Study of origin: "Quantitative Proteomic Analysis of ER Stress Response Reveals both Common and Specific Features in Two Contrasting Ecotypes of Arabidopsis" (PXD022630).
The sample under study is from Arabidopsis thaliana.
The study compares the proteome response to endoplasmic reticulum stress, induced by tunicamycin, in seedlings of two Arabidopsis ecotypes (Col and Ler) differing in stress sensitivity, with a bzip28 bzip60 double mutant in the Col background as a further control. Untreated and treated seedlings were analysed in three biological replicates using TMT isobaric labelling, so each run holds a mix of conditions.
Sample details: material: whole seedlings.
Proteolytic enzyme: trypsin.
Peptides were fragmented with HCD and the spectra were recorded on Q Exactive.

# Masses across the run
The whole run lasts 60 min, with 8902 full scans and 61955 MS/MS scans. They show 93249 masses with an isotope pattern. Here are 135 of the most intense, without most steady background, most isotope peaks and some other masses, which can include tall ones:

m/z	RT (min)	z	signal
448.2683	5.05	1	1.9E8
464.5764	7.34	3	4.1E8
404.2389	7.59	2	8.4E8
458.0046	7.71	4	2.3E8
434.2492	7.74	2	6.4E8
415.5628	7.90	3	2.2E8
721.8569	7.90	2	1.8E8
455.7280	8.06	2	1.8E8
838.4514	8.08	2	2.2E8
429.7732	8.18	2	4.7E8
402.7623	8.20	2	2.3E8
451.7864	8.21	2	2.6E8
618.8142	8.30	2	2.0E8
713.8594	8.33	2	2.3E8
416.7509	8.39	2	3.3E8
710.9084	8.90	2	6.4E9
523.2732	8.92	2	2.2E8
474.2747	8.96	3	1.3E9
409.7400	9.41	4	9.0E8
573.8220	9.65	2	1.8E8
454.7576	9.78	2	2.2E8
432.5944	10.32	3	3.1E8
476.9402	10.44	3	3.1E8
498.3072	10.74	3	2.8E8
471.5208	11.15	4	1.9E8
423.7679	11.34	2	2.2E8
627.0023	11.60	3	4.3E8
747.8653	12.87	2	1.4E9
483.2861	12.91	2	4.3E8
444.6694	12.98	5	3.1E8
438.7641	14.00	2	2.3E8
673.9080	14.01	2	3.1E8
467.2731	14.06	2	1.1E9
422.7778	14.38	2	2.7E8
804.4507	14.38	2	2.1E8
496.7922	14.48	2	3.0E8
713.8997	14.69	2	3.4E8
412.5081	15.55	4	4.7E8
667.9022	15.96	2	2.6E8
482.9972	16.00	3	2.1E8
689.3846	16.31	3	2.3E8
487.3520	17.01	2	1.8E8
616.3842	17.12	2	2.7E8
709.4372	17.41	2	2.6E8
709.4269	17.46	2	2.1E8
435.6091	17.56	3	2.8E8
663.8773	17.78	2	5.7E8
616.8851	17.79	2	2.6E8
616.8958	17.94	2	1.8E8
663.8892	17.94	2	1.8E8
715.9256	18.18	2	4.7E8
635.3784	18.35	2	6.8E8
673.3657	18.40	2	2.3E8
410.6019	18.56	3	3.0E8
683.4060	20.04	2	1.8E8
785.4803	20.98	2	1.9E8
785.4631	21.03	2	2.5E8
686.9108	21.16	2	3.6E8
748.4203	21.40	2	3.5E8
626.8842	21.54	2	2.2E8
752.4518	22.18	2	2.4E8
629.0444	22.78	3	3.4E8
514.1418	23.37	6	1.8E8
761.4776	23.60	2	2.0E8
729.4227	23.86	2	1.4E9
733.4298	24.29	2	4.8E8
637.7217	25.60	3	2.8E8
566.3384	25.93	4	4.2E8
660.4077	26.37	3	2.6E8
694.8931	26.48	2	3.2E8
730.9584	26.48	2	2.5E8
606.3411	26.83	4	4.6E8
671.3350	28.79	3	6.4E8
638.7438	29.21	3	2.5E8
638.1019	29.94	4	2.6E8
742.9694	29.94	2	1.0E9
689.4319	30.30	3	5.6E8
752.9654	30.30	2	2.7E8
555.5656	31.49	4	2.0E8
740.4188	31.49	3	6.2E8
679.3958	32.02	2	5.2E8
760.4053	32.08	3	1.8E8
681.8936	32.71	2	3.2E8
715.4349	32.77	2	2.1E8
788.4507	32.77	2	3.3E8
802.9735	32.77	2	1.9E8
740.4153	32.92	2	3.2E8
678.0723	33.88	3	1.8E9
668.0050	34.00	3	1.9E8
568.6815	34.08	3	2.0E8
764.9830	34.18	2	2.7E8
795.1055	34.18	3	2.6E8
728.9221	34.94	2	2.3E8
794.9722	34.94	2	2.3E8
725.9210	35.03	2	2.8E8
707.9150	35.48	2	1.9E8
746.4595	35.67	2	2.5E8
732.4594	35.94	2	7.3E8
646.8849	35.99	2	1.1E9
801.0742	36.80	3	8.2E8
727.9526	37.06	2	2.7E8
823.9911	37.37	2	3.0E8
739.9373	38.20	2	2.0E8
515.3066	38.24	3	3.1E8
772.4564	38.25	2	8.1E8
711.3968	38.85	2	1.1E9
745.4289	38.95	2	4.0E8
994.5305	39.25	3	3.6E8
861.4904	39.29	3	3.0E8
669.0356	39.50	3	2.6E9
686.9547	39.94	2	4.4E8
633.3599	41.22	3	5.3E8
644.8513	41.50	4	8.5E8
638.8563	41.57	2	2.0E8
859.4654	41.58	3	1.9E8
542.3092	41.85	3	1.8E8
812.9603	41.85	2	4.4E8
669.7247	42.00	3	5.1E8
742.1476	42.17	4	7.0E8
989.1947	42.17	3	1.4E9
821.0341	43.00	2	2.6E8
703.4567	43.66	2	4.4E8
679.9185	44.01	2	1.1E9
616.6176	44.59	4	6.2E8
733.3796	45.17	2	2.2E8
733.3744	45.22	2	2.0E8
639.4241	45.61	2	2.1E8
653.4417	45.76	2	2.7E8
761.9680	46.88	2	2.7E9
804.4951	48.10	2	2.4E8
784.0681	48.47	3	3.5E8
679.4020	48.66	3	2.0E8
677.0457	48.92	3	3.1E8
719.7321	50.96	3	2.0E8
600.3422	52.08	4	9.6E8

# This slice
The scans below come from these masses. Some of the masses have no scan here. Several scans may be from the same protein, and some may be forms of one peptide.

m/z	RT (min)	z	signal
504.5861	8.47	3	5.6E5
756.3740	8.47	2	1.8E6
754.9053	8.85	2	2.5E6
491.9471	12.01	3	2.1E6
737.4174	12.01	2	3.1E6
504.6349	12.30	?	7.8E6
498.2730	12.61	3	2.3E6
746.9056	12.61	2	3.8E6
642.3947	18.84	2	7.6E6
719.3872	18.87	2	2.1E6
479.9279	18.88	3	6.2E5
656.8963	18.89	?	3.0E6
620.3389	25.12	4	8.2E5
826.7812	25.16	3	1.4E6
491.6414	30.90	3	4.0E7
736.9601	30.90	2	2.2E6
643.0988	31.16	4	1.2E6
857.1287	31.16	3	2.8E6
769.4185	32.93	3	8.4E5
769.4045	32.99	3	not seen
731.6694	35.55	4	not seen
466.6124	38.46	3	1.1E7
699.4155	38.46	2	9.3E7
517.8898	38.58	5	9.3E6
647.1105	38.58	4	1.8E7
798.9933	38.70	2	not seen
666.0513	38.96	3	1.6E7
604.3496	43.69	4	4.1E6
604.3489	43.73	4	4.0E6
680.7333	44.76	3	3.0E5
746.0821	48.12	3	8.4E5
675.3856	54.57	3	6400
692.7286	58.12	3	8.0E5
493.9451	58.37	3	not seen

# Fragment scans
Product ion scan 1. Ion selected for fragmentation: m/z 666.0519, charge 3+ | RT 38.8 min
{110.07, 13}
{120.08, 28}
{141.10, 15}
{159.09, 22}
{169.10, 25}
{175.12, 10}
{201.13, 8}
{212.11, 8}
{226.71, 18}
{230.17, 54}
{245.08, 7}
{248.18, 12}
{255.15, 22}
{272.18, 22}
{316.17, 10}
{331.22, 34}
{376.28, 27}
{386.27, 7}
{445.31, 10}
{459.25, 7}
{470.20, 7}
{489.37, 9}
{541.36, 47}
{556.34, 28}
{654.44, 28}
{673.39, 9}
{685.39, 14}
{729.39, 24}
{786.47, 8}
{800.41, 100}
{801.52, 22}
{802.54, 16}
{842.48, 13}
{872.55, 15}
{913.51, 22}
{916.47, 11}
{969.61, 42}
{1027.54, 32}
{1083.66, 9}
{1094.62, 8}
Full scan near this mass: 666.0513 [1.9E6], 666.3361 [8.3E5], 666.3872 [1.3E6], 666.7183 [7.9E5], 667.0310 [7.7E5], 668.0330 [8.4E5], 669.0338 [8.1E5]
Peptide call: [TMT6plex]-TPQEDINPAFIGLVPR
Probability: 99%
Source protein: hypothetical protein (AT9943_LOCUS18922, A0A7G2FBZ1)
Labelled peaks: 175.12 y1; 272.18 y2; 541.36 y5; 654.44 y6; 801.52 y7; 872.55 y8; 969.61 y9; 1083.66 y10; 331.22 b1; 556.34 b3; 685.39 b4; 800.41 b5; 913.51 b6; 1027.54 b7; 255.15 y2-17; 141.10 int PA-28; 169.10 int PA; 212.11 int NP; 245.08 int ED; 316.17 int PAF; 470.20 int PQED; 120.08 imm F; 230.17 cleaved tag

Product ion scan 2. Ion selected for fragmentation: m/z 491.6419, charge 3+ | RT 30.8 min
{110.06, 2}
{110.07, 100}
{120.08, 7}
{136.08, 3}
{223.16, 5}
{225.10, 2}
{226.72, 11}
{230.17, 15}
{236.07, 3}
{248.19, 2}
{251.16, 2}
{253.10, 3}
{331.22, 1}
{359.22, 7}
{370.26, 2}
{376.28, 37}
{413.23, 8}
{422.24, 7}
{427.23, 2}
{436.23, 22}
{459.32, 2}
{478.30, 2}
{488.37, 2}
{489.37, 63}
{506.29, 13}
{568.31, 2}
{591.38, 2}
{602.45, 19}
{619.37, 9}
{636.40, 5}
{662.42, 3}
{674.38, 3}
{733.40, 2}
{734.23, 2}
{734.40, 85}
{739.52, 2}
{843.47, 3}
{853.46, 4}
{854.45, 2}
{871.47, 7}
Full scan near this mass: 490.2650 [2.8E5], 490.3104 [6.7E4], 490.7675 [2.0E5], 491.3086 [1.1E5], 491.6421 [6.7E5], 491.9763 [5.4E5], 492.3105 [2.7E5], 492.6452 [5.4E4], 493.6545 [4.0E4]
Peptide call: [TMT6plex]-EFLDHIIK[TMT6plex]
Probability: 99%
Source protein: Coatomer subunit beta-1 (At4g31480, Q9SV21) (or a close relative)
Labelled peaks: 376.28 y1; 489.37 y2; 602.45 y3; 739.52 y4; 370.26 y4^2; 359.22 b1; 506.29 b2; 619.37 b3; 734.40 b4; 871.47 b5; 436.23 b5^2; 853.46 b5-18; 427.23 b5-18^2; 331.22 a1; 478.30 a2; 591.38 a3; 843.47 a5; 223.16 int HI-28; 225.10 int DH-28; 251.16 int HI; 253.10 int DH; 110.07 imm H; 120.08 imm F; 230.17 cleaved tag; 854.45 b5-18+i

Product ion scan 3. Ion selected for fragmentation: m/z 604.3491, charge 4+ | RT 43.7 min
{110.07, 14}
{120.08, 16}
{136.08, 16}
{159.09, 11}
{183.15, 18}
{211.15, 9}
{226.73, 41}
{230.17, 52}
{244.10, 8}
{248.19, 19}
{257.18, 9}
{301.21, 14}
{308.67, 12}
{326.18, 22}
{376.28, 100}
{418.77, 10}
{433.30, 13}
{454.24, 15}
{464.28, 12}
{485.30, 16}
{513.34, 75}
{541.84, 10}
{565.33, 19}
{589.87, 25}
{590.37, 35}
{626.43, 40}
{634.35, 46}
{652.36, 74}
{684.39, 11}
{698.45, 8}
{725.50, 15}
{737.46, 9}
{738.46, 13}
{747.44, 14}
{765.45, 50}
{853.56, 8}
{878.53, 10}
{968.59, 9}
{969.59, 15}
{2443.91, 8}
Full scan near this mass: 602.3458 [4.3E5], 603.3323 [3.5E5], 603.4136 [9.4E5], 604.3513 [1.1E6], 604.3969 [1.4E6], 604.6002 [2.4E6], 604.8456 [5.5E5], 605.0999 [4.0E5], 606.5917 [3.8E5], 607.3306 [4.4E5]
Peptide call: [TMT6plex]-AYTSLLEDNPLDQVIHK[TMT6plex]
Probability: 99%
Source protein: ER membrane protein complex subunit 2 (AT9943_LOCUS10125, A0A7G2EFN1)
Labelled peaks: 376.28 y1; 513.34 y2; 257.18 y2^2; 626.43 y3; 725.50 y4; 853.56 y5; 968.59 y6; 589.87 y8^2; 301.21 b1; 464.28 b2; 565.33 b3; 652.36 b4; 765.45 b5; 878.53 b6; 418.77 y5-17^2; 634.35 b4-18; 747.44 b5-18; 737.46 a5; 183.15 int PL-28; 211.15 int PL; 244.10 int DQ; 326.18 int PLD; 454.24 int PLDQ; 110.07 imm H; 136.08 imm Y; 230.17 cleaved tag; 590.37 y8^2+i

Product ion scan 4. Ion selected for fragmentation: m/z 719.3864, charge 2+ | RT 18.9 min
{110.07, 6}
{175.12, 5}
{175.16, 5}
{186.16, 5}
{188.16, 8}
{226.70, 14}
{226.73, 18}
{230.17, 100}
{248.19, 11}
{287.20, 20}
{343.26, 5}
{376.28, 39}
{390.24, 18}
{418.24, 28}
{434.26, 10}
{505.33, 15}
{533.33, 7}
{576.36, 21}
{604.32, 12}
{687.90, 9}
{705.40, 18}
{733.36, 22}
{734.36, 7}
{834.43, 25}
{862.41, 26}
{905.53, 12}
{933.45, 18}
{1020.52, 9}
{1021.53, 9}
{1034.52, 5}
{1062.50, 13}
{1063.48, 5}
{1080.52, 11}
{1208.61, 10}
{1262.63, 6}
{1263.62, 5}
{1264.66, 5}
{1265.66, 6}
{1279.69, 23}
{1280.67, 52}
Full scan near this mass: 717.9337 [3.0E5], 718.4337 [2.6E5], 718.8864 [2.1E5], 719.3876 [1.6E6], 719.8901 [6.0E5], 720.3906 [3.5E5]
Peptide call: [TMT6plex]-GMWEEAEK[TMT6plex]
Probability: 99%
Source protein: ER membrane protein complex subunit 2 (AT9943_LOCUS10125, A0A7G2EFN1)
Labelled peaks: 376.28 y1; 505.33 y2; 576.36 y3; 705.40 y4; 1020.52 y6; 287.20 b1; 418.24 b2; 604.32 b3; 733.36 b4; 862.41 b5; 933.45 b6; 1062.50 b7; 390.24 a2; 230.17 cleaved tag; 734.36 b4+i; 1021.53 y6+i

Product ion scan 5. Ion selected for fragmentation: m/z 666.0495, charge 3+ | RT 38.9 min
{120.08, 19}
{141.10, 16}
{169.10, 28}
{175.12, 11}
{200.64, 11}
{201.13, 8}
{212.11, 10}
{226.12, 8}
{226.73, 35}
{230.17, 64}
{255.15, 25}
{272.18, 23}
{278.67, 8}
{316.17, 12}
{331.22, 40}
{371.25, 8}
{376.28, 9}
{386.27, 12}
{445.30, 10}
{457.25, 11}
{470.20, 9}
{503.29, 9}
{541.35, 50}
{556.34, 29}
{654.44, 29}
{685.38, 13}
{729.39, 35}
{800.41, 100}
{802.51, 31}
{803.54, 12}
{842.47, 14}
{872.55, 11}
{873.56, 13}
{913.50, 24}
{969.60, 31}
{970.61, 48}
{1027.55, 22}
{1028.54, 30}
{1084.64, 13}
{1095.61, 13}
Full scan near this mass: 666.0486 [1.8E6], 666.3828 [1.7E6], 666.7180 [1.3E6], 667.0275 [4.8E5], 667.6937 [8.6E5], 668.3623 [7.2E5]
Same precursor as scan 1 and at about the same time. Recurring here: that scan's b6, b7, y1, y2, y5, y6, y8 and y9.
Peptide call: [TMT6plex]-TPQEDINPAFIGLVPR
Probability: 99%
Source protein: hypothetical protein (AT9943_LOCUS18922, A0A7G2FBZ1)
Labelled peaks: 175.12 y1; 272.18 y2; 371.25 y3; 541.35 y5; 654.44 y6; 872.55 y8; 969.60 y9; 331.22 b1; 556.34 b3; 685.38 b4; 800.41 b5; 913.50 b6; 1027.55 b7; 255.15 y2-17; 141.10 int PA-28; 169.10 int PA; 212.11 int NP; 226.12 int PQ; 316.17 int PAF; 470.20 int PQED; 120.08 imm F; 230.17 cleaved tag

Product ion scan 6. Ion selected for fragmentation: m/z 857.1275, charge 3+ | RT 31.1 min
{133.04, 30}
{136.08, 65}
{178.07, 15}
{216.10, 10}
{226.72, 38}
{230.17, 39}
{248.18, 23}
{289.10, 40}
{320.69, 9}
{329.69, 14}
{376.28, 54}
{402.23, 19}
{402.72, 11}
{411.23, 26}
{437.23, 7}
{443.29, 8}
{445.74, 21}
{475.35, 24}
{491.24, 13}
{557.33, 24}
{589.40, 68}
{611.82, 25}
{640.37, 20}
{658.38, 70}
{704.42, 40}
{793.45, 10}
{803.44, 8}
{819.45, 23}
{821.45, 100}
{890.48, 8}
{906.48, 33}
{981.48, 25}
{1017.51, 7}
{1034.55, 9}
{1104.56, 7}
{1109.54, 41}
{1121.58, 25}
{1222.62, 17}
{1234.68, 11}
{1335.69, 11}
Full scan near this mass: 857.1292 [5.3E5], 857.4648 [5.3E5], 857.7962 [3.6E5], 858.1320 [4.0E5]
Peptide call: [TMT6plex]-AAANTYC[Carbamidomethyl]QLLLSQSDN[Deamidated]NVK[TMT6plex]
Probability: 98%
Source protein: Coatomer subunit beta-1 (At4g31480, Q9SV21) (or a close relative)
Labelled peaks: 376.28 y1; 475.35 y2; 589.40 y3; 704.42 y4; 819.45 y5; 906.48 y6; 1034.55 y7; 1121.58 y8; 443.29 b3; 557.33 b4; 658.38 b5; 821.45 b6; 981.48 b7; 1109.54 b8; 1222.62 b9; 1017.51 y7-17; 1104.56 y8-17; 640.37 b5-18; 803.44 b6-18; 793.45 a6; 216.10 int NT; 289.10 int C[Carbamidomethyl]Q; 133.04 imm C(cam); 136.08 imm Y; 230.17 cleaved tag

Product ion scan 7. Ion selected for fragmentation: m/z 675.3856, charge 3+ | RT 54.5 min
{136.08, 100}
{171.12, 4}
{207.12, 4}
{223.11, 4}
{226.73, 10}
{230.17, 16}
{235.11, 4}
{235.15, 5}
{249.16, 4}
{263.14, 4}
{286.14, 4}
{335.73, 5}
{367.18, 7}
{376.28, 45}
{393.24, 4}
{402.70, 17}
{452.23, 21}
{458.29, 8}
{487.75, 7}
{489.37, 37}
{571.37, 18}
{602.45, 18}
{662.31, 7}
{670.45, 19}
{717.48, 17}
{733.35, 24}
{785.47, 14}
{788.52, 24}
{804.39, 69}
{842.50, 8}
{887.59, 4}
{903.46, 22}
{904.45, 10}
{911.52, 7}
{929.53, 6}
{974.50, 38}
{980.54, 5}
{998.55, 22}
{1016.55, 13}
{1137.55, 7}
Peptide call: [TMT6plex]-DMEGAAVAYVADLLK[TMT6plex]
Probability: 99%
Source protein: 5'-methylthioadenosine nucleosidase (MTN1, Q9T0I8)
Labelled peaks: 376.28 y1; 489.37 y2; 602.45 y3; 717.48 y4; 788.52 y5; 887.59 y6; 662.31 b4; 733.35 b5; 804.39 b6; 903.46 b7; 974.50 b8; 1137.55 b9; 171.12 int AV; 207.12 int AY-28; 235.11 int AY; 235.15 int YV-28; 263.14 int YV; 286.14 int VAD; 136.08 imm Y; 230.17 cleaved tag; 904.45 b7+i

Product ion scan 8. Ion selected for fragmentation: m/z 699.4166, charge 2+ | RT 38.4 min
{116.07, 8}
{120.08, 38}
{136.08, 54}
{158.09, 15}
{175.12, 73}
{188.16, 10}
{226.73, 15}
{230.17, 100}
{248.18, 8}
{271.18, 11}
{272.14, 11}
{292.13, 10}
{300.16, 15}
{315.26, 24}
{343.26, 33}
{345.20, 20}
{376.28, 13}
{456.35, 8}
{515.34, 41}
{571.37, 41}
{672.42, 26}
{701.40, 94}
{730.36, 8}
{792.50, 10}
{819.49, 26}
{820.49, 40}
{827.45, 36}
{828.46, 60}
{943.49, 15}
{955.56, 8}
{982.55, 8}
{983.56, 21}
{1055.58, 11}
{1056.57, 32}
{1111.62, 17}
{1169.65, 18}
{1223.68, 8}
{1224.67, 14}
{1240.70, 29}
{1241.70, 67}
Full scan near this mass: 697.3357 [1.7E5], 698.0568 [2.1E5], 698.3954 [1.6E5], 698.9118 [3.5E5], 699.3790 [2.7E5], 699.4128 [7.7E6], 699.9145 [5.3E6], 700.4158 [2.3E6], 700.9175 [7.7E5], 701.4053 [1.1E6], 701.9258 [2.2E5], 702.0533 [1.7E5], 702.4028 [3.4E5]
Peptide call: [TMT6plex]-LLDTFYQIR
Probability: 99%
Source protein: Coatomer subunit beta-1 (At4g31480, Q9SV21) (or a close relative)
Labelled peaks: 175.12 y1; 827.45 y6; 343.26 b1; 456.35 b2; 571.37 b3; 672.42 b4; 819.49 b5; 982.55 b6; 158.09 y1-17; 271.18 y2-17; 315.26 a1; 120.08 imm F; 136.08 imm Y; 230.17 cleaved tag

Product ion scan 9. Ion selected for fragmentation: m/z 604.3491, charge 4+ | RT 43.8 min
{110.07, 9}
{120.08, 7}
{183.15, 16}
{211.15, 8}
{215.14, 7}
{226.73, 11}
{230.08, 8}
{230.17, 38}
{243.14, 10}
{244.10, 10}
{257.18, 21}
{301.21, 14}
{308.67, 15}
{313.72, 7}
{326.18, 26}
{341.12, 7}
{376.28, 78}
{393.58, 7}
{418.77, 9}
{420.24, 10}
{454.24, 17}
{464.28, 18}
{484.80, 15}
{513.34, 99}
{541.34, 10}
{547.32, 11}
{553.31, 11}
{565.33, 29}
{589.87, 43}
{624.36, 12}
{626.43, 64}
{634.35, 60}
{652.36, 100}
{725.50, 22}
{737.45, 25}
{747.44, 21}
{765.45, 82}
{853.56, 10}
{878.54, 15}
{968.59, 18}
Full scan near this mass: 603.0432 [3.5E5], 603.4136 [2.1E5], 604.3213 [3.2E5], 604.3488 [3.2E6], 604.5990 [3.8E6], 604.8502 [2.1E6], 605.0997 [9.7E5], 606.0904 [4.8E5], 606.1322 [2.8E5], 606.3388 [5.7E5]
Same precursor as scan 3 and at about the same time. Recurring here: that scan's y1, y2, y2^2, y3, y4, y5, y6 and y8^2.
Peptide call: [TMT6plex]-AYTSLLEDNPLDQVIHK[TMT6plex]
Probability: 99%
Source protein: ER membrane protein complex subunit 2 (AT9943_LOCUS10125, A0A7G2EFN1)
Labelled peaks: 376.28 y1; 513.34 y2; 257.18 y2^2; 626.43 y3; 313.72 y3^2; 725.50 y4; 853.56 y5; 968.59 y6; 484.80 y6^2; 541.34 y7^2; 589.87 y8^2; 393.58 y8^3; 301.21 b1; 464.28 b2; 565.33 b3; 652.36 b4; 765.45 b5; 878.54 b6; 418.77 y5-17^2; 547.32 b3-18; 634.35 b4-18; 747.44 b5-18; 624.36 a4; 737.45 a5; 183.15 int PL-28; 211.15 int PL; 215.14 int LE-28; 230.08 int DN; 243.14 int LE; 244.10 int DQ; 326.18 int PLD; 454.24 int PLDQ; 553.31 int PLDQV; 110.07 imm H; 230.17 cleaved tag

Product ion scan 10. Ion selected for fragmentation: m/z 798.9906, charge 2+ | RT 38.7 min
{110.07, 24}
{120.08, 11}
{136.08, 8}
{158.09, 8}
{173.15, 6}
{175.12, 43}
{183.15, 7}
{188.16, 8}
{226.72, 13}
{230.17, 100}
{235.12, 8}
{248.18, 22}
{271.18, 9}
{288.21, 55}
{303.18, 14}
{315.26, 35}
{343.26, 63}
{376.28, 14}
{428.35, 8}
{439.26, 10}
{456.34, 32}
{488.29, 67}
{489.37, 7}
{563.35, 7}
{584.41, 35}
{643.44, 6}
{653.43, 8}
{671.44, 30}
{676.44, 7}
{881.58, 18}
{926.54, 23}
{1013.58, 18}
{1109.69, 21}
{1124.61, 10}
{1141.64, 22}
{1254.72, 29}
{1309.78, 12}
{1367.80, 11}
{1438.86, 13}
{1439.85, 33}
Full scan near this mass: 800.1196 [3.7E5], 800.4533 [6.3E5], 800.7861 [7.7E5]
Peptide call: [TMT6plex]-LIQSPLLDAEIR
Probability: 99%
Source protein: ATPase GET3C (GET3C, Q5XF80)
Labelled peaks: 175.12 y1; 288.21 y2; 488.29 y4; 926.54 y8; 1013.58 y9; 1141.64 y10; 1254.72 y11; 343.26 b1; 456.34 b2; 584.41 b3; 671.44 b4; 881.58 b6; 1109.69 b8; 1309.78 b10; 158.09 y1-17; 271.18 y2-17; 1124.61 y10-17; 653.43 b4-18; 315.26 a1; 428.35 a2; 643.44 a4; 439.26 int PLLD; 230.17 cleaved tag

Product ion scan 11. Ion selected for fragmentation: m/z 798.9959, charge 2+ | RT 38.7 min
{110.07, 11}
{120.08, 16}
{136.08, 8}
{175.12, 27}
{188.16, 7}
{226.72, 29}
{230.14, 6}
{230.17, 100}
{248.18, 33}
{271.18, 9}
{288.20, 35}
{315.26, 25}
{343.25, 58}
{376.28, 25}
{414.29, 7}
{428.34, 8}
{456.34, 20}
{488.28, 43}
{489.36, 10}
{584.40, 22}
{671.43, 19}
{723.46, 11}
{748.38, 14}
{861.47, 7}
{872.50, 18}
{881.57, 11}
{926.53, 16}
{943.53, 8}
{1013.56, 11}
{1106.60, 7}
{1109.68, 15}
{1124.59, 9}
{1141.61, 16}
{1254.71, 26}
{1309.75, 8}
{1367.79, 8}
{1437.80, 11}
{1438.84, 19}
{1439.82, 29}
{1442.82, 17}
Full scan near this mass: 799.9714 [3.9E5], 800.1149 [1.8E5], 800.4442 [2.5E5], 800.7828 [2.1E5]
Same precursor as scan 10 and at about the same time. Shared peaks include scan 10's b8, b10, y1, y2, y4, y8, y9 and y11.
Peptide call: [TMT6plex]-LIQSPLLDAEIR
Probability: 99%
Source protein: ATPase GET3C (GET3C, Q5XF80)
Labelled peaks: 175.12 y1; 288.20 y2; 488.28 y4; 926.53 y8; 1013.56 y9; 1141.61 y10; 1254.71 y11; 343.25 b1; 456.34 b2; 584.40 b3; 671.43 b4; 881.57 b6; 1109.68 b8; 1309.75 b10; 271.18 y2-17; 1124.59 y10-17; 315.26 a1; 428.34 a2; 230.17 cleaved tag

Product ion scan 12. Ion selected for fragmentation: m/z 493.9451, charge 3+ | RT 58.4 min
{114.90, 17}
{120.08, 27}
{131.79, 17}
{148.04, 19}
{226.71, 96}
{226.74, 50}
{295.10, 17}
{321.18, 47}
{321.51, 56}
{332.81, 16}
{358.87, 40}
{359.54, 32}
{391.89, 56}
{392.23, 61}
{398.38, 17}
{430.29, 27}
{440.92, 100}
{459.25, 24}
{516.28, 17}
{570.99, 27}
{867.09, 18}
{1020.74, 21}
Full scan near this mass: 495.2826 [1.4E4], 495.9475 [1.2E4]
Peptide call: unassigned

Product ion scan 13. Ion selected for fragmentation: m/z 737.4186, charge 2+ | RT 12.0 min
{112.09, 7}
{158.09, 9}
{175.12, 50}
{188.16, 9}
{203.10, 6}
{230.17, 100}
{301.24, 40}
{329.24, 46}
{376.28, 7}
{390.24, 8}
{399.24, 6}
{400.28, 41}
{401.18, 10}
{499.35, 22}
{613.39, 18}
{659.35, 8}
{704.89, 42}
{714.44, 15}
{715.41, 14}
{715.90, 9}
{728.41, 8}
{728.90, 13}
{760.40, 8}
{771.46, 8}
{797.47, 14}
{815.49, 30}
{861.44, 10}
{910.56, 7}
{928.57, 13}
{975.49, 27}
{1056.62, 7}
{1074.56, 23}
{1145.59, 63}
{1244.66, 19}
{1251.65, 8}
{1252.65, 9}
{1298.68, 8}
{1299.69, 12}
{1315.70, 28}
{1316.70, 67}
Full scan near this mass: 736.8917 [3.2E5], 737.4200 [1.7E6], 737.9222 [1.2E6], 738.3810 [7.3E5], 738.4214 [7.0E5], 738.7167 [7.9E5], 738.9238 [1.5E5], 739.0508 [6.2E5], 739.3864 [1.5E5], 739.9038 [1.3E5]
Peptide call: [TMT6plex]-VAVNTTIQNER
Probability: 99%
Source protein: Coatomer subunit beta-1 (At4g31480, Q9SV21) (or a close relative)
Labelled peaks: 175.12 y1; 659.35 y5; 760.40 y6; 861.44 y7; 975.49 y8; 1074.56 y9; 1145.59 y10; 329.24 b1; 400.28 b2; 499.35 b3; 613.39 b4; 714.44 b5; 815.49 b6; 928.57 b7; 1056.62 b8; 158.09 y1-17; 401.18 y3-17; 797.47 b6-18; 910.56 b7-18; 301.24 a1; 728.41 p-18^2; 728.90 p-17^2; 203.10 int TT; 112.09 imm R-17; 230.17 cleaved tag

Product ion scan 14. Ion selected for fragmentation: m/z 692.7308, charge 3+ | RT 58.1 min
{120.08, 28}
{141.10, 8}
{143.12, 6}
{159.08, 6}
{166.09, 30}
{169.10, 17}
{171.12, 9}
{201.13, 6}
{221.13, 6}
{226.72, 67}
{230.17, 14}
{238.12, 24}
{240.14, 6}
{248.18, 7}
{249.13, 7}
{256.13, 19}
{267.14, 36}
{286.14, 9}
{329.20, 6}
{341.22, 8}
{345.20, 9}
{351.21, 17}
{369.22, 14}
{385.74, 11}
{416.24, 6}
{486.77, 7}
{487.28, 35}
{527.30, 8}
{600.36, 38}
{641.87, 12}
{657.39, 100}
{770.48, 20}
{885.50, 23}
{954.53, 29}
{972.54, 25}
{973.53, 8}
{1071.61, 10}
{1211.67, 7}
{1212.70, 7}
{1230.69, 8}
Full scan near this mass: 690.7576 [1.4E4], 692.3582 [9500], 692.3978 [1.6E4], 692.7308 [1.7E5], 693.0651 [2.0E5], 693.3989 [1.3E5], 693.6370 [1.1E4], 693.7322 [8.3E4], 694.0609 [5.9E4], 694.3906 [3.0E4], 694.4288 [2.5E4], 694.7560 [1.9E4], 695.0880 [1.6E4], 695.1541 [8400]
Peptide call: [TMT6plex]-DAALGIDSVGTVPASLITF
Probability: 99%
Source protein: 5'-methylthioadenosine nucleosidase (MTN1, Q9T0I8)
Labelled peaks: 166.09 y1; 267.14 y2; 345.20 b1; 416.24 b2; 487.28 b3; 600.36 b4; 657.39 b5; 770.48 b6; 885.50 b7; 972.54 b8; 1071.61 b9; 249.13 y2-18; 954.53 b8-18; 1211.67 b11-18; 141.10 int PA-28; 143.12 int LG-28; 159.08 int GT; 169.10 int PA; 171.12 int LG; 201.13 int TV; 238.12 int PAS-18; 256.13 int PAS; 286.14 int GID; 369.22 int TVPA; 120.08 imm F; 230.17 cleaved tag; 973.53 b8+i; 1212.70 b11-18+i

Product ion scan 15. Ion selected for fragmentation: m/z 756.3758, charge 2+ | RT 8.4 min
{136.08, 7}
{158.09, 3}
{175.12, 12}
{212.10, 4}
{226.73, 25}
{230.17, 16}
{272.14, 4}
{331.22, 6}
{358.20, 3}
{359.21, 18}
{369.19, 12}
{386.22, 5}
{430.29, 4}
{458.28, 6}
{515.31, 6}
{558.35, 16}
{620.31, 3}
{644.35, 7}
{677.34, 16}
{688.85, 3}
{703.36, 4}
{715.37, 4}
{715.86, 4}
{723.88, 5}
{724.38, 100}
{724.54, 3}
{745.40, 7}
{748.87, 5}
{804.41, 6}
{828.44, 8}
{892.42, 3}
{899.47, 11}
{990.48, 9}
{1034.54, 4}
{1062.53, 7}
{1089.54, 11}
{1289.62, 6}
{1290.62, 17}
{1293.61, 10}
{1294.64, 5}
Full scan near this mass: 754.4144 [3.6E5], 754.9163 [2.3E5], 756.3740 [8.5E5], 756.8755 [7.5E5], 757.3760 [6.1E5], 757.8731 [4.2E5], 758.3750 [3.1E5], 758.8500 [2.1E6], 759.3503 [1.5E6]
Peptide call: [TMT6plex]-EVGETM[Oxidation]AYPNR
Probability: 99%
Source protein: Histone deacetylase complex subunit SAP18 (At2g45640, O64644)
Labelled peaks: 175.12 y1; 386.22 y3; 620.31 y5; 359.21 b1; 458.28 b2; 515.31 b3; 644.35 b4; 745.40 b5; 892.42 b6; 158.09 y1-17; 272.14 y2-17; 369.19 y3-17; 703.36 y6-64; 804.41 y7-64; 990.48 y9-64; 1089.54 y10-64; 828.44 b6-64; 899.47 b7-64; 1062.53 b8-64; 331.22 a1; 430.29 a2; 724.38 p-64^2; 136.08 imm Y; 230.17 cleaved tag

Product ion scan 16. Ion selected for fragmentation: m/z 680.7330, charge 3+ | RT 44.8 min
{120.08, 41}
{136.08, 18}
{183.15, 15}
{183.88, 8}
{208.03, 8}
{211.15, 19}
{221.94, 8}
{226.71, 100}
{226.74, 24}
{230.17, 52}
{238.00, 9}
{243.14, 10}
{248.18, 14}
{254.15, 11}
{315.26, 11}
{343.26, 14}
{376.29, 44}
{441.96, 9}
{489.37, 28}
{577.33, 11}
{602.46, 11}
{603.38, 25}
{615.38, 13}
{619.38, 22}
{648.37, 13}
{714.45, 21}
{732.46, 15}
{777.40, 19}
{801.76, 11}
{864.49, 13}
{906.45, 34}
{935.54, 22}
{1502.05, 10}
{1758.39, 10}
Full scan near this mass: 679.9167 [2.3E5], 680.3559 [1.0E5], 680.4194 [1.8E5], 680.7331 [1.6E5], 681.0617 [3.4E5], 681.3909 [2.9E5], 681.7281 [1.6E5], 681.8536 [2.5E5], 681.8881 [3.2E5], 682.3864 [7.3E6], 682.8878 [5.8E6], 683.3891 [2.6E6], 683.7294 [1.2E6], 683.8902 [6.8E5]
Peptide call: no reliable match

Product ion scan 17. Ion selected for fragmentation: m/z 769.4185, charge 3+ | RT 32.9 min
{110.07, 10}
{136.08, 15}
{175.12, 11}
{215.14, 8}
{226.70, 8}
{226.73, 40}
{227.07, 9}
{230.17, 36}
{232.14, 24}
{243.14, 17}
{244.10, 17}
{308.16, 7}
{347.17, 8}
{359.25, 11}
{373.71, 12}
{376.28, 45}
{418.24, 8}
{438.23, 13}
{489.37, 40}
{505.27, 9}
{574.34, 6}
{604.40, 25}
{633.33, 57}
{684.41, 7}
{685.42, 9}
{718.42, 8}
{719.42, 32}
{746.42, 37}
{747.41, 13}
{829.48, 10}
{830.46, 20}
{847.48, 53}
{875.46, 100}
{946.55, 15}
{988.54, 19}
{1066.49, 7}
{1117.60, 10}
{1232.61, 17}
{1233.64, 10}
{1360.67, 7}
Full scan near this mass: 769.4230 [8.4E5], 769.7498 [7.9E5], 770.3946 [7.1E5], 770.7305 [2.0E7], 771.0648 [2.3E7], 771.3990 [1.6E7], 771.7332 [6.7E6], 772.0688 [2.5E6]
Peptide call: [TMT6plex]-GMSQLELEDQVQDDLK[TMT6plex]
Probability: 99%
Source protein: Coatomer subunit beta-1 (At4g31480, Q9SV21) (or a close relative)
Labelled peaks: 376.28 y1; 489.37 y2; 604.40 y3; 719.42 y4; 847.48 y5; 946.55 y6; 418.24 b2; 505.27 b3; 633.33 b4; 746.42 b5; 875.46 b6; 988.54 b7; 1117.60 b8; 1232.61 b9; 1360.67 b10; 359.25 y1-17; 829.48 y5-18; 830.46 y5-17; 718.42 a5; 215.14 int LE-28; 243.14 int LE; 244.10 int DQ; 230.17 cleaved tag; 747.41 b5+i

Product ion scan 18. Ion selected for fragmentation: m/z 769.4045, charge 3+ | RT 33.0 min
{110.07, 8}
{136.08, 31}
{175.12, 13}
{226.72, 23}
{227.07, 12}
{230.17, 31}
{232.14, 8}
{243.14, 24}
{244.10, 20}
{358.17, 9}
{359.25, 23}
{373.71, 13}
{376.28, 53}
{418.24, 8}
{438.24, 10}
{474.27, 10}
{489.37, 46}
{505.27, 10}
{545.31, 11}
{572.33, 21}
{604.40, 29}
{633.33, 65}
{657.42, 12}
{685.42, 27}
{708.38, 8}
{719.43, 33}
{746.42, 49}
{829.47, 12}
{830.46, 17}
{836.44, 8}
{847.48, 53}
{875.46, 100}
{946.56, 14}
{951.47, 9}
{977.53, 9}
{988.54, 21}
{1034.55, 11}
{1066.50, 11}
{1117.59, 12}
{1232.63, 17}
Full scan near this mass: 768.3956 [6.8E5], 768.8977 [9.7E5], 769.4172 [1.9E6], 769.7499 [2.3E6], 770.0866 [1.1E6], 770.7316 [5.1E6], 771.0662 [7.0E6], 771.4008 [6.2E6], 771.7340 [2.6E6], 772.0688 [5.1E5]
Same precursor as scan 17 and at about the same time. Recurring here: scan 17's b8, b9, y1, y2, y3, y4, y5 and y6.
Peptide call: [TMT6plex]-GMSQLELEDQVQDDLK[TMT6plex]
Probability: 90%
Source protein: Coatomer subunit beta-1 (At4g31480, Q9SV21) (or a close relative)
Labelled peaks: 376.28 y1; 489.37 y2; 604.40 y3; 719.43 y4; 847.48 y5; 946.56 y6; 418.24 b2; 505.27 b3; 633.33 b4; 746.42 b5; 875.46 b6; 988.54 b7; 1117.59 b8; 1232.63 b9; 829.47 y5-18; 830.46 y5-17; 243.14 int LE; 244.10 int DQ; 358.17 int LED; 230.17 cleaved tag

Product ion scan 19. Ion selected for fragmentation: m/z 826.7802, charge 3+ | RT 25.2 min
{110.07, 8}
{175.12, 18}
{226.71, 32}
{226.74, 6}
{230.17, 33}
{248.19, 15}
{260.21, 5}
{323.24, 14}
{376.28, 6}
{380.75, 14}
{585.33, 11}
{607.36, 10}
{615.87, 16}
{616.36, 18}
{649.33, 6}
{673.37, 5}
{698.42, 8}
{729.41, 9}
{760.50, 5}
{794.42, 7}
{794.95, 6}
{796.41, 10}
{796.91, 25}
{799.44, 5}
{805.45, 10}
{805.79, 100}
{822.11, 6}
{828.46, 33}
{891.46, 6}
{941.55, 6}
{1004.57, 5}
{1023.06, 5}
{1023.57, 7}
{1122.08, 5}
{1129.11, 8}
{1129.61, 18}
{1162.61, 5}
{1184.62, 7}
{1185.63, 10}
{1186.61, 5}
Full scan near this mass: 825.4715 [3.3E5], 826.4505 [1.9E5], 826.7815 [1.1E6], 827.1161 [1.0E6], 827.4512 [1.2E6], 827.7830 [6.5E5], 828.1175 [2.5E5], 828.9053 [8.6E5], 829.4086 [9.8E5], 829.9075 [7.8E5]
Peptide call: [TMT6plex]-GM[Oxidation]SQLELEDQVQDDLK[TMT6plex]R
Probability: 99%
Source protein: Coatomer subunit beta-1 (At4g31480, Q9SV21) (or a close relative)
Labelled peaks: 175.12 y1; 323.24 y3^2; 760.50 y4; 380.75 y4^2; 615.87 y8^2; 1023.06 y15^2; 649.33 b4; 891.46 b6; 607.36 y8-17^2; 585.33 b4-64; 698.42 b5-64; 1184.62 b9-64; 805.45 p-64^3; 230.17 cleaved tag; 616.36 y8^2+i; 1023.57 y15^2+i; 1185.63 b9-64+i

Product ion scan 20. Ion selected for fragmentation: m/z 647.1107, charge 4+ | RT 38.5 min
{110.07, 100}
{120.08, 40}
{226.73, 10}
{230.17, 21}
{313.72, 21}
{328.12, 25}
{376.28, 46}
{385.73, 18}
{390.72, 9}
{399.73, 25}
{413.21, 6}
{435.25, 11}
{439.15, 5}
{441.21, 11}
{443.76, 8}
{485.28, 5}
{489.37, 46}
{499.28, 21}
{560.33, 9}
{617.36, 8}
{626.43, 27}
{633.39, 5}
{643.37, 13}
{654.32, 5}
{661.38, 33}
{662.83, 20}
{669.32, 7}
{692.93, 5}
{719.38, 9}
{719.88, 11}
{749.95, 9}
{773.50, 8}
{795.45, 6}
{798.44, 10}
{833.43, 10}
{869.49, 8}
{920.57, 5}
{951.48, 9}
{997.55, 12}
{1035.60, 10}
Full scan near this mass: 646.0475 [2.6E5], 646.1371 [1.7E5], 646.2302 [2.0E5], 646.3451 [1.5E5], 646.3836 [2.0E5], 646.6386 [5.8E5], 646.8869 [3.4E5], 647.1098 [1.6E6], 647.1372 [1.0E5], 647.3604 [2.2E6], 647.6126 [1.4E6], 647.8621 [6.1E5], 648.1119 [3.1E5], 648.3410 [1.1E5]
Peptide call: [TMT6plex]-TQTTHAQPDDLIDFFHLK[TMT6plex]
Probability: 99%
Source protein: Coatomer subunit beta-1 (At4g31480, Q9SV21) (or a close relative)
Labelled peaks: 376.28 y1; 489.37 y2; 626.43 y3; 313.72 y3^2; 773.50 y4; 920.57 y5; 1035.60 y6; 560.33 b3; 661.38 b4; 798.44 b5; 399.73 b5^2; 435.25 b6^2; 997.55 b7; 499.28 b7^2; 662.83 b10^2; 719.38 b11^2; 833.43 b13^2; 643.37 b4-18; 390.72 b5-18^2; 654.32 b10-17^2; 633.39 a4; 328.12 int PDD; 441.21 int PDDL; 669.32 int PDDLID; 110.07 imm H; 120.08 imm F; 230.17 cleaved tag; 719.88 b11^2+i

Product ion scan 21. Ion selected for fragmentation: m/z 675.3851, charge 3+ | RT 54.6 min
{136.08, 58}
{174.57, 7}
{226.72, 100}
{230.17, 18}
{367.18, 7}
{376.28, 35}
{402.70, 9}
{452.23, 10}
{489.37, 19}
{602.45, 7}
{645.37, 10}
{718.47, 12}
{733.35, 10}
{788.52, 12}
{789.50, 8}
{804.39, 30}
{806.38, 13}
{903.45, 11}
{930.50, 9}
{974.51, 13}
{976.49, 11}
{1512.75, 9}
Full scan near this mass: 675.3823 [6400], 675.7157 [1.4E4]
Same precursor as scan 7 and at about the same time. Recurring here: that scan's b5, b6, b7, b8, y1, y2, y3 and y5.
Peptide call: [TMT6plex]-DMEGAAVAYVADLLK[TMT6plex]
Probability: 99%
Source protein: 5'-methylthioadenosine nucleosidase (MTN1, Q9T0I8)
Labelled peaks: 376.28 y1; 489.37 y2; 602.45 y3; 788.52 y5; 733.35 b5; 804.39 b6; 903.45 b7; 974.51 b8; 136.08 imm Y; 230.17 cleaved tag

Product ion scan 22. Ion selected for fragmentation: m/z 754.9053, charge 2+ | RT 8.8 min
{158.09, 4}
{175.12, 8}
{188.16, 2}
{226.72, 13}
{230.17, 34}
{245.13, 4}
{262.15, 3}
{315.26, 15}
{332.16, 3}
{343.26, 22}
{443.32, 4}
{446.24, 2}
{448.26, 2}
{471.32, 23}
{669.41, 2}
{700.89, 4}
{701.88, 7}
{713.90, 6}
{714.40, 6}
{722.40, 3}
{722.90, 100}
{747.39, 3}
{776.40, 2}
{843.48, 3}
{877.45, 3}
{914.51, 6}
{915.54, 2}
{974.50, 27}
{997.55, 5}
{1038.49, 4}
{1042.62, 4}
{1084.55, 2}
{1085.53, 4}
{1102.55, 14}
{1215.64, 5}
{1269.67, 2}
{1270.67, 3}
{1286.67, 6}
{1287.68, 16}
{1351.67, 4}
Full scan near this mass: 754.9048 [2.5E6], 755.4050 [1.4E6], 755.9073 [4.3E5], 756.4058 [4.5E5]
Peptide call: [TMT6plex]-IQPTSSAM[Oxidation]VSSR
Probability: 99%
Source protein: Coatomer subunit beta-1 (At4g31480, Q9SV21) (or a close relative)
Labelled peaks: 175.12 y1; 262.15 y2; 448.26 y4; 1038.49 y10; 343.26 b1; 471.32 b2; 669.41 b4; 843.48 b6; 914.51 b7; 158.09 y1-17; 245.13 y2-17; 332.16 y3-17; 776.40 y8-64; 877.45 y9-64; 974.50 y10-64; 1102.55 y11-64; 997.55 b8-64; 315.26 a1; 443.32 a2; 722.90 p-64^2; 230.17 cleaved tag

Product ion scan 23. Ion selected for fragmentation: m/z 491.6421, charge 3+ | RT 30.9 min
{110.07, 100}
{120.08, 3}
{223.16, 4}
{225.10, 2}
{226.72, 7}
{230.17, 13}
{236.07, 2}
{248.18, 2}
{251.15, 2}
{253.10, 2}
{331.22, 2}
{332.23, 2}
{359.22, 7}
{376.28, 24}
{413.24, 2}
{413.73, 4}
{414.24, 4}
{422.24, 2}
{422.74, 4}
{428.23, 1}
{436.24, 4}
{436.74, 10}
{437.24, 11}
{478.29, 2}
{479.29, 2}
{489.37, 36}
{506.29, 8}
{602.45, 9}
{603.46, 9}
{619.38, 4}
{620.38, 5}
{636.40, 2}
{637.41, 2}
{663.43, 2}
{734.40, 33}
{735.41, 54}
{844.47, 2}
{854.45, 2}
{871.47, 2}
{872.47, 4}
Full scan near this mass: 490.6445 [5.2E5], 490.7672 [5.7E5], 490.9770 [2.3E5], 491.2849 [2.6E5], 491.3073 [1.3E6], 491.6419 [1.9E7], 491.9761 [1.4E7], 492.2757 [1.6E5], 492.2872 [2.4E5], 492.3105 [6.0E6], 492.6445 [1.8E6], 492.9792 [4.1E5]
The same precursor as scan 2 and at about the same time. Shared peaks include that scan's b2, b3, b4, b5, b5^2, y1, y2 and y3.
Peptide call: [TMT6plex]-EFLDHIIK[TMT6plex]
Probability: 99%
Source protein: Coatomer subunit beta-1 (At4g31480, Q9SV21) (or a close relative)
Labelled peaks: 376.28 y1; 489.37 y2; 602.45 y3; 359.22 b1; 506.29 b2; 619.38 b3; 734.40 b4; 871.47 b5; 436.24 b5^2; 331.22 a1; 478.29 a2; 223.16 int HI-28; 225.10 int DH-28; 251.15 int HI; 253.10 int DH; 110.07 imm H; 120.08 imm F; 230.17 cleaved tag

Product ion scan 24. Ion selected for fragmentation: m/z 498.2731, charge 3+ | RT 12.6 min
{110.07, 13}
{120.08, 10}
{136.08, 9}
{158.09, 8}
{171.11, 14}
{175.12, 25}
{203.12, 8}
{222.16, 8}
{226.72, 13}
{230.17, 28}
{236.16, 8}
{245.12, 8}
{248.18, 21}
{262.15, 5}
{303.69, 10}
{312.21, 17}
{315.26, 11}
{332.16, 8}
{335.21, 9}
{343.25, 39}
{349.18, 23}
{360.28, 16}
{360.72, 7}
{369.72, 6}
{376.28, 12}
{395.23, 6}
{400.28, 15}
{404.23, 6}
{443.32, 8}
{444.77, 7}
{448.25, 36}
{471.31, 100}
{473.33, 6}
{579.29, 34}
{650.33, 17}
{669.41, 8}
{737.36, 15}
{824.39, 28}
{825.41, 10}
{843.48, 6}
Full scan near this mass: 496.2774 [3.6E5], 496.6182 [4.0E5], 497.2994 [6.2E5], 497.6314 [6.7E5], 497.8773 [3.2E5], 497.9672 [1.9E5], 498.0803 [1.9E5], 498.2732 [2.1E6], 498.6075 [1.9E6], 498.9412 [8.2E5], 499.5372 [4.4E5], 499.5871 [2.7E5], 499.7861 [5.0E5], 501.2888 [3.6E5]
Compared with scan 22, the neutral mass is about 16.00 Da lighter. Shared peaks include that scan's b1, b2, b4, b6, y1, y2 and y4.
Peptide call: [TMT6plex]-IQPTSSAMVSSR
Probability: 90%
Source protein: Coatomer subunit beta-1 (At4g31480, Q9SV21) (or a close relative)
Labelled peaks: 175.12 y1; 262.15 y2; 349.18 y3; 448.25 y4; 579.29 y5; 650.33 y6; 737.36 y7; 824.39 y8; 343.25 b1; 471.31 b2; 669.41 b4; 843.48 b6; 158.09 y1-17; 245.12 y2-17; 332.16 y3-17; 315.26 a1; 443.32 a2; 230.17 cleaved tag; 825.41 y8+i

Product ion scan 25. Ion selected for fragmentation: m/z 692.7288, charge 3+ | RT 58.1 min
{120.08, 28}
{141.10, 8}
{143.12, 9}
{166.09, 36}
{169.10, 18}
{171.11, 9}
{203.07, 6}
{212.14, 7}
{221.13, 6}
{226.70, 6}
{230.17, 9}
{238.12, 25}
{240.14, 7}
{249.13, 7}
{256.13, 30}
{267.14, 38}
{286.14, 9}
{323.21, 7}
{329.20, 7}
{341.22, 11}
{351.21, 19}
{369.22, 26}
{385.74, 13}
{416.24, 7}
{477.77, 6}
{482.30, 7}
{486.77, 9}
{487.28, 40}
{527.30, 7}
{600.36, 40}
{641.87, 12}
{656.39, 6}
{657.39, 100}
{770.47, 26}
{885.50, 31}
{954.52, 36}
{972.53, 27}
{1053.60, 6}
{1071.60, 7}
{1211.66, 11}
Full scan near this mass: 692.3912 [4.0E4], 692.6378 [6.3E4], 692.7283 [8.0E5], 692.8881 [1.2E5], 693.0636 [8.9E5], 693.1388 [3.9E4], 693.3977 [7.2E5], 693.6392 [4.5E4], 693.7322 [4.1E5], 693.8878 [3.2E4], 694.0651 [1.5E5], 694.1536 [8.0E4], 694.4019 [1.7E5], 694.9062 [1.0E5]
The same precursor as scan 14 and at about the same time. Recurring here: scan 14's b4, b5, b6, b7, b8, b9, y1 and y2.
Peptide call: [TMT6plex]-DAALGIDSVGTVPASLITF
Probability: 99%
Source protein: 5'-methylthioadenosine nucleosidase (MTN1, Q9T0I8)
Labelled peaks: 166.09 y1; 267.14 y2; 416.24 b2; 487.28 b3; 600.36 b4; 657.39 b5; 770.47 b6; 885.50 b7; 972.53 b8; 1071.60 b9; 249.13 y2-18; 954.52 b8-18; 1211.66 b11-18; 141.10 int PA-28; 143.12 int LG-28; 169.10 int PA; 171.11 int LG; 203.07 int DS; 238.12 int PAS-18; 256.13 int PAS; 286.14 int GID; 369.22 int TVPA; 482.30 int PASLI; 120.08 imm F; 230.17 cleaved tag

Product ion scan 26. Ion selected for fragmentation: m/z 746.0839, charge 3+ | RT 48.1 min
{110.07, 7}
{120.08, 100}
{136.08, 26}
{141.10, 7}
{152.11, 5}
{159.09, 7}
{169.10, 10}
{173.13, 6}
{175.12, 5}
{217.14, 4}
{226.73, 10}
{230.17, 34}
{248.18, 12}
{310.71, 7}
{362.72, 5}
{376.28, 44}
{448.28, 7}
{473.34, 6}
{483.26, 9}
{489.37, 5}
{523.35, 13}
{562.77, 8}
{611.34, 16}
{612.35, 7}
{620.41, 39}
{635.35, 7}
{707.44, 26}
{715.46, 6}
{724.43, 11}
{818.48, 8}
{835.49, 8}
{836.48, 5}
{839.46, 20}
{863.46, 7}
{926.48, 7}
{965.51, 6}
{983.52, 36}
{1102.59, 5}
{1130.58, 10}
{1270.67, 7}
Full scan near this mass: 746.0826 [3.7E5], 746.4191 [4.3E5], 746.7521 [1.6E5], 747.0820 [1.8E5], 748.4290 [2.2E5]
Peptide call: [TMT6plex]-AFYLDSGFASLQSPFK[TMT6plex]
Probability: 99%
Source protein: Probable protein phosphatase 2C 62 (At4g33500, Q93V88)
Labelled peaks: 376.28 y1; 523.35 y2; 620.41 y3; 310.71 y3^2; 707.44 y4; 835.49 y5; 448.28 b2; 611.34 b3; 724.43 b4; 839.46 b5; 926.48 b6; 983.52 b7; 1130.58 b8; 818.48 y5-17; 965.51 b7-18; 1270.67 b10-18; 1102.59 a8; 120.08 imm F; 136.08 imm Y; 230.17 cleaved tag; 612.35 b3+i

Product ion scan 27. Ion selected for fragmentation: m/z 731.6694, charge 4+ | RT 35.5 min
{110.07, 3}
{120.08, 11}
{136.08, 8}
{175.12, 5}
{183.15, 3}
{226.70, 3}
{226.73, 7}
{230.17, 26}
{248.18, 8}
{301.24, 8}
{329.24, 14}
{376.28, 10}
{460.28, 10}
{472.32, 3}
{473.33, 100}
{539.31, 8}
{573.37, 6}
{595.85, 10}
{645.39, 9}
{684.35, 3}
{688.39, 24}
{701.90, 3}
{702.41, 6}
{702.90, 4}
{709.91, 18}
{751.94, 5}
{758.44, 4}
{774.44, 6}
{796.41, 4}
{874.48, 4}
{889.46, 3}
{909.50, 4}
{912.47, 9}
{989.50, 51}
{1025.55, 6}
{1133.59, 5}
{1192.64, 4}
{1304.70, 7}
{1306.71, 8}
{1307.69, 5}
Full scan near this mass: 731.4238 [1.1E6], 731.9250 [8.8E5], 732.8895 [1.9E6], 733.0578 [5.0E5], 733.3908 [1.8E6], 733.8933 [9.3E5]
Peptide call: [TMT6plex]-MK[TMT6plex]ETEIVEPLTPSVLQNLEHR at M+2
Probability: 90%
Source protein: Coatomer subunit beta-1 (At4g31480, Q9SV21) (or a close relative)
Labelled peaks: 175.12 y1; 796.41 y6; 909.50 y7; 1192.64 y10; 539.31 b5^2; 595.85 b6^2; 645.39 b7^2; 709.91 b8^2; 758.44 b9^2; 110.07 imm H; 230.17 cleaved tag

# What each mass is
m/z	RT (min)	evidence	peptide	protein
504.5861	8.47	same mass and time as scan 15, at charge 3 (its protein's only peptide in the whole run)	[TMT6plex]-EVGETM[Oxidation]AYPNR	At2g45640 (rests on one peptide)
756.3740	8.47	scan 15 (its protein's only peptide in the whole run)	[TMT6plex]-EVGETM[Oxidation]AYPNR	At2g45640 (rests on one peptide)
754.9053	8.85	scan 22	[TMT6plex]-IQPTSSAM[Oxidation]VSSR	At4g31480 (or a close relative)
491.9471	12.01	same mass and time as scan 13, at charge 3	[TMT6plex]-VAVNTTIQNER	At4g31480 (or a close relative)
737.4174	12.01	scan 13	[TMT6plex]-VAVNTTIQNER	At4g31480 (or a close relative)
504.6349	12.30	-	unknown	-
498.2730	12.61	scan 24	[TMT6plex]-IQPTSSAMVSSR	At4g31480 (or a close relative)
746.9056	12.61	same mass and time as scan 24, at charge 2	[TMT6plex]-IQPTSSAMVSSR	At4g31480 (or a close relative)
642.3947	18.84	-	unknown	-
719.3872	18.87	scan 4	[TMT6plex]-GMWEEAEK[TMT6plex]	ER membrane protein complex subunit 2 (A0A7G2EFN1)
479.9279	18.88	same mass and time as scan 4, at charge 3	[TMT6plex]-GMWEEAEK[TMT6plex]	ER membrane protein complex subunit 2 (A0A7G2EFN1)
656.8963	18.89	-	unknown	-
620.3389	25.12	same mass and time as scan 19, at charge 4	[TMT6plex]-GM[Oxidation]SQLELEDQVQDDLK[TMT6plex]R	At4g31480 (or a close relative)
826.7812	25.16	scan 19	[TMT6plex]-GM[Oxidation]SQLELEDQVQDDLK[TMT6plex]R	At4g31480 (or a close relative)
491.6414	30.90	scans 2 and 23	[TMT6plex]-EFLDHIIK[TMT6plex]	At4g31480 (or a close relative)
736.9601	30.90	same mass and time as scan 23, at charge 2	[TMT6plex]-EFLDHIIK[TMT6plex]	At4g31480 (or a close relative)
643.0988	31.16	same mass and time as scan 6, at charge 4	[TMT6plex]-AAANTYC[Carbamidomethyl]QLLLSQSDN[Deamidated]NVK[TMT6plex]	At4g31480 (or a close relative)
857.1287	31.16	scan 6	[TMT6plex]-AAANTYC[Carbamidomethyl]QLLLSQSDN[Deamidated]NVK[TMT6plex]	At4g31480 (or a close relative)
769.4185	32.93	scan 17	[TMT6plex]-GMSQLELEDQVQDDLK[TMT6plex]	At4g31480 (or a close relative)
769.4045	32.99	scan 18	[TMT6plex]-GMSQLELEDQVQDDLK[TMT6plex]	At4g31480 (or a close relative)
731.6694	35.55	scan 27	[TMT6plex]-MK[TMT6plex]ETEIVEPLTPSVLQNLEHR at M+2	At4g31480 (or a close relative)
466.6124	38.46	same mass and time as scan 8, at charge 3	[TMT6plex]-LLDTFYQIR	At4g31480 (or a close relative)
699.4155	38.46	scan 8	[TMT6plex]-LLDTFYQIR	At4g31480 (or a close relative)
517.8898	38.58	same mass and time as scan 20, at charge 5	[TMT6plex]-TQTTHAQPDDLIDFFHLK[TMT6plex]	At4g31480 (or a close relative)
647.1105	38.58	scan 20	[TMT6plex]-TQTTHAQPDDLIDFFHLK[TMT6plex]	At4g31480 (or a close relative)
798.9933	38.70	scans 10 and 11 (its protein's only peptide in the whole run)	[TMT6plex]-LIQSPLLDAEIR	GET3C (rests on one peptide)
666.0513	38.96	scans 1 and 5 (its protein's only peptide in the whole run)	[TMT6plex]-TPQEDINPAFIGLVPR	hypothetical protein (A0A7G2FBZ1) (rests on one peptide)
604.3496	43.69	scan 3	[TMT6plex]-AYTSLLEDNPLDQVIHK[TMT6plex]	ER membrane protein complex subunit 2 (A0A7G2EFN1)
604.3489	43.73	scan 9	[TMT6plex]-AYTSLLEDNPLDQVIHK[TMT6plex]	ER membrane protein complex subunit 2 (A0A7G2EFN1)
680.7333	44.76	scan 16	unknown	-
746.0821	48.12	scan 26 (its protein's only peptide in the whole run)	[TMT6plex]-AFYLDSGFASLQSPFK[TMT6plex]	At4g33500 (rests on one peptide)
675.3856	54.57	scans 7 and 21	[TMT6plex]-DMEGAAVAYVADLLK[TMT6plex]	MTN1
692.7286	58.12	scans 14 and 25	[TMT6plex]-DAALGIDSVGTVPASLITF	MTN1
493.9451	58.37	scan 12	unknown	-

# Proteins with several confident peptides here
- Scans 2, 6, 8, 13, 17, 18, 19, 20, 22, 23, 24 and 27: 9 peptides of Coatomer subunit beta-1 (At4g31480, Q9SV21). These scans cover residues 123-143, 278-296, 437-445, 499-510, 662-679, 683-699 and 853-871 of its 948 residues. Each could also come from a close relative.
- Scans 3, 4 and 9: 2 peptides of ER membrane protein complex subunit 2 (AT9943_LOCUS10125, A0A7G2EFN1). These scans cover residues 126-150 of its 317 residues.
- Scans 7, 14, 21 and 25: 2 peptides of 5'-methylthioadenosine nucleosidase (MTN1, Q9T0I8). These scans cover residues 82-100 and 200-214 of its 267 residues.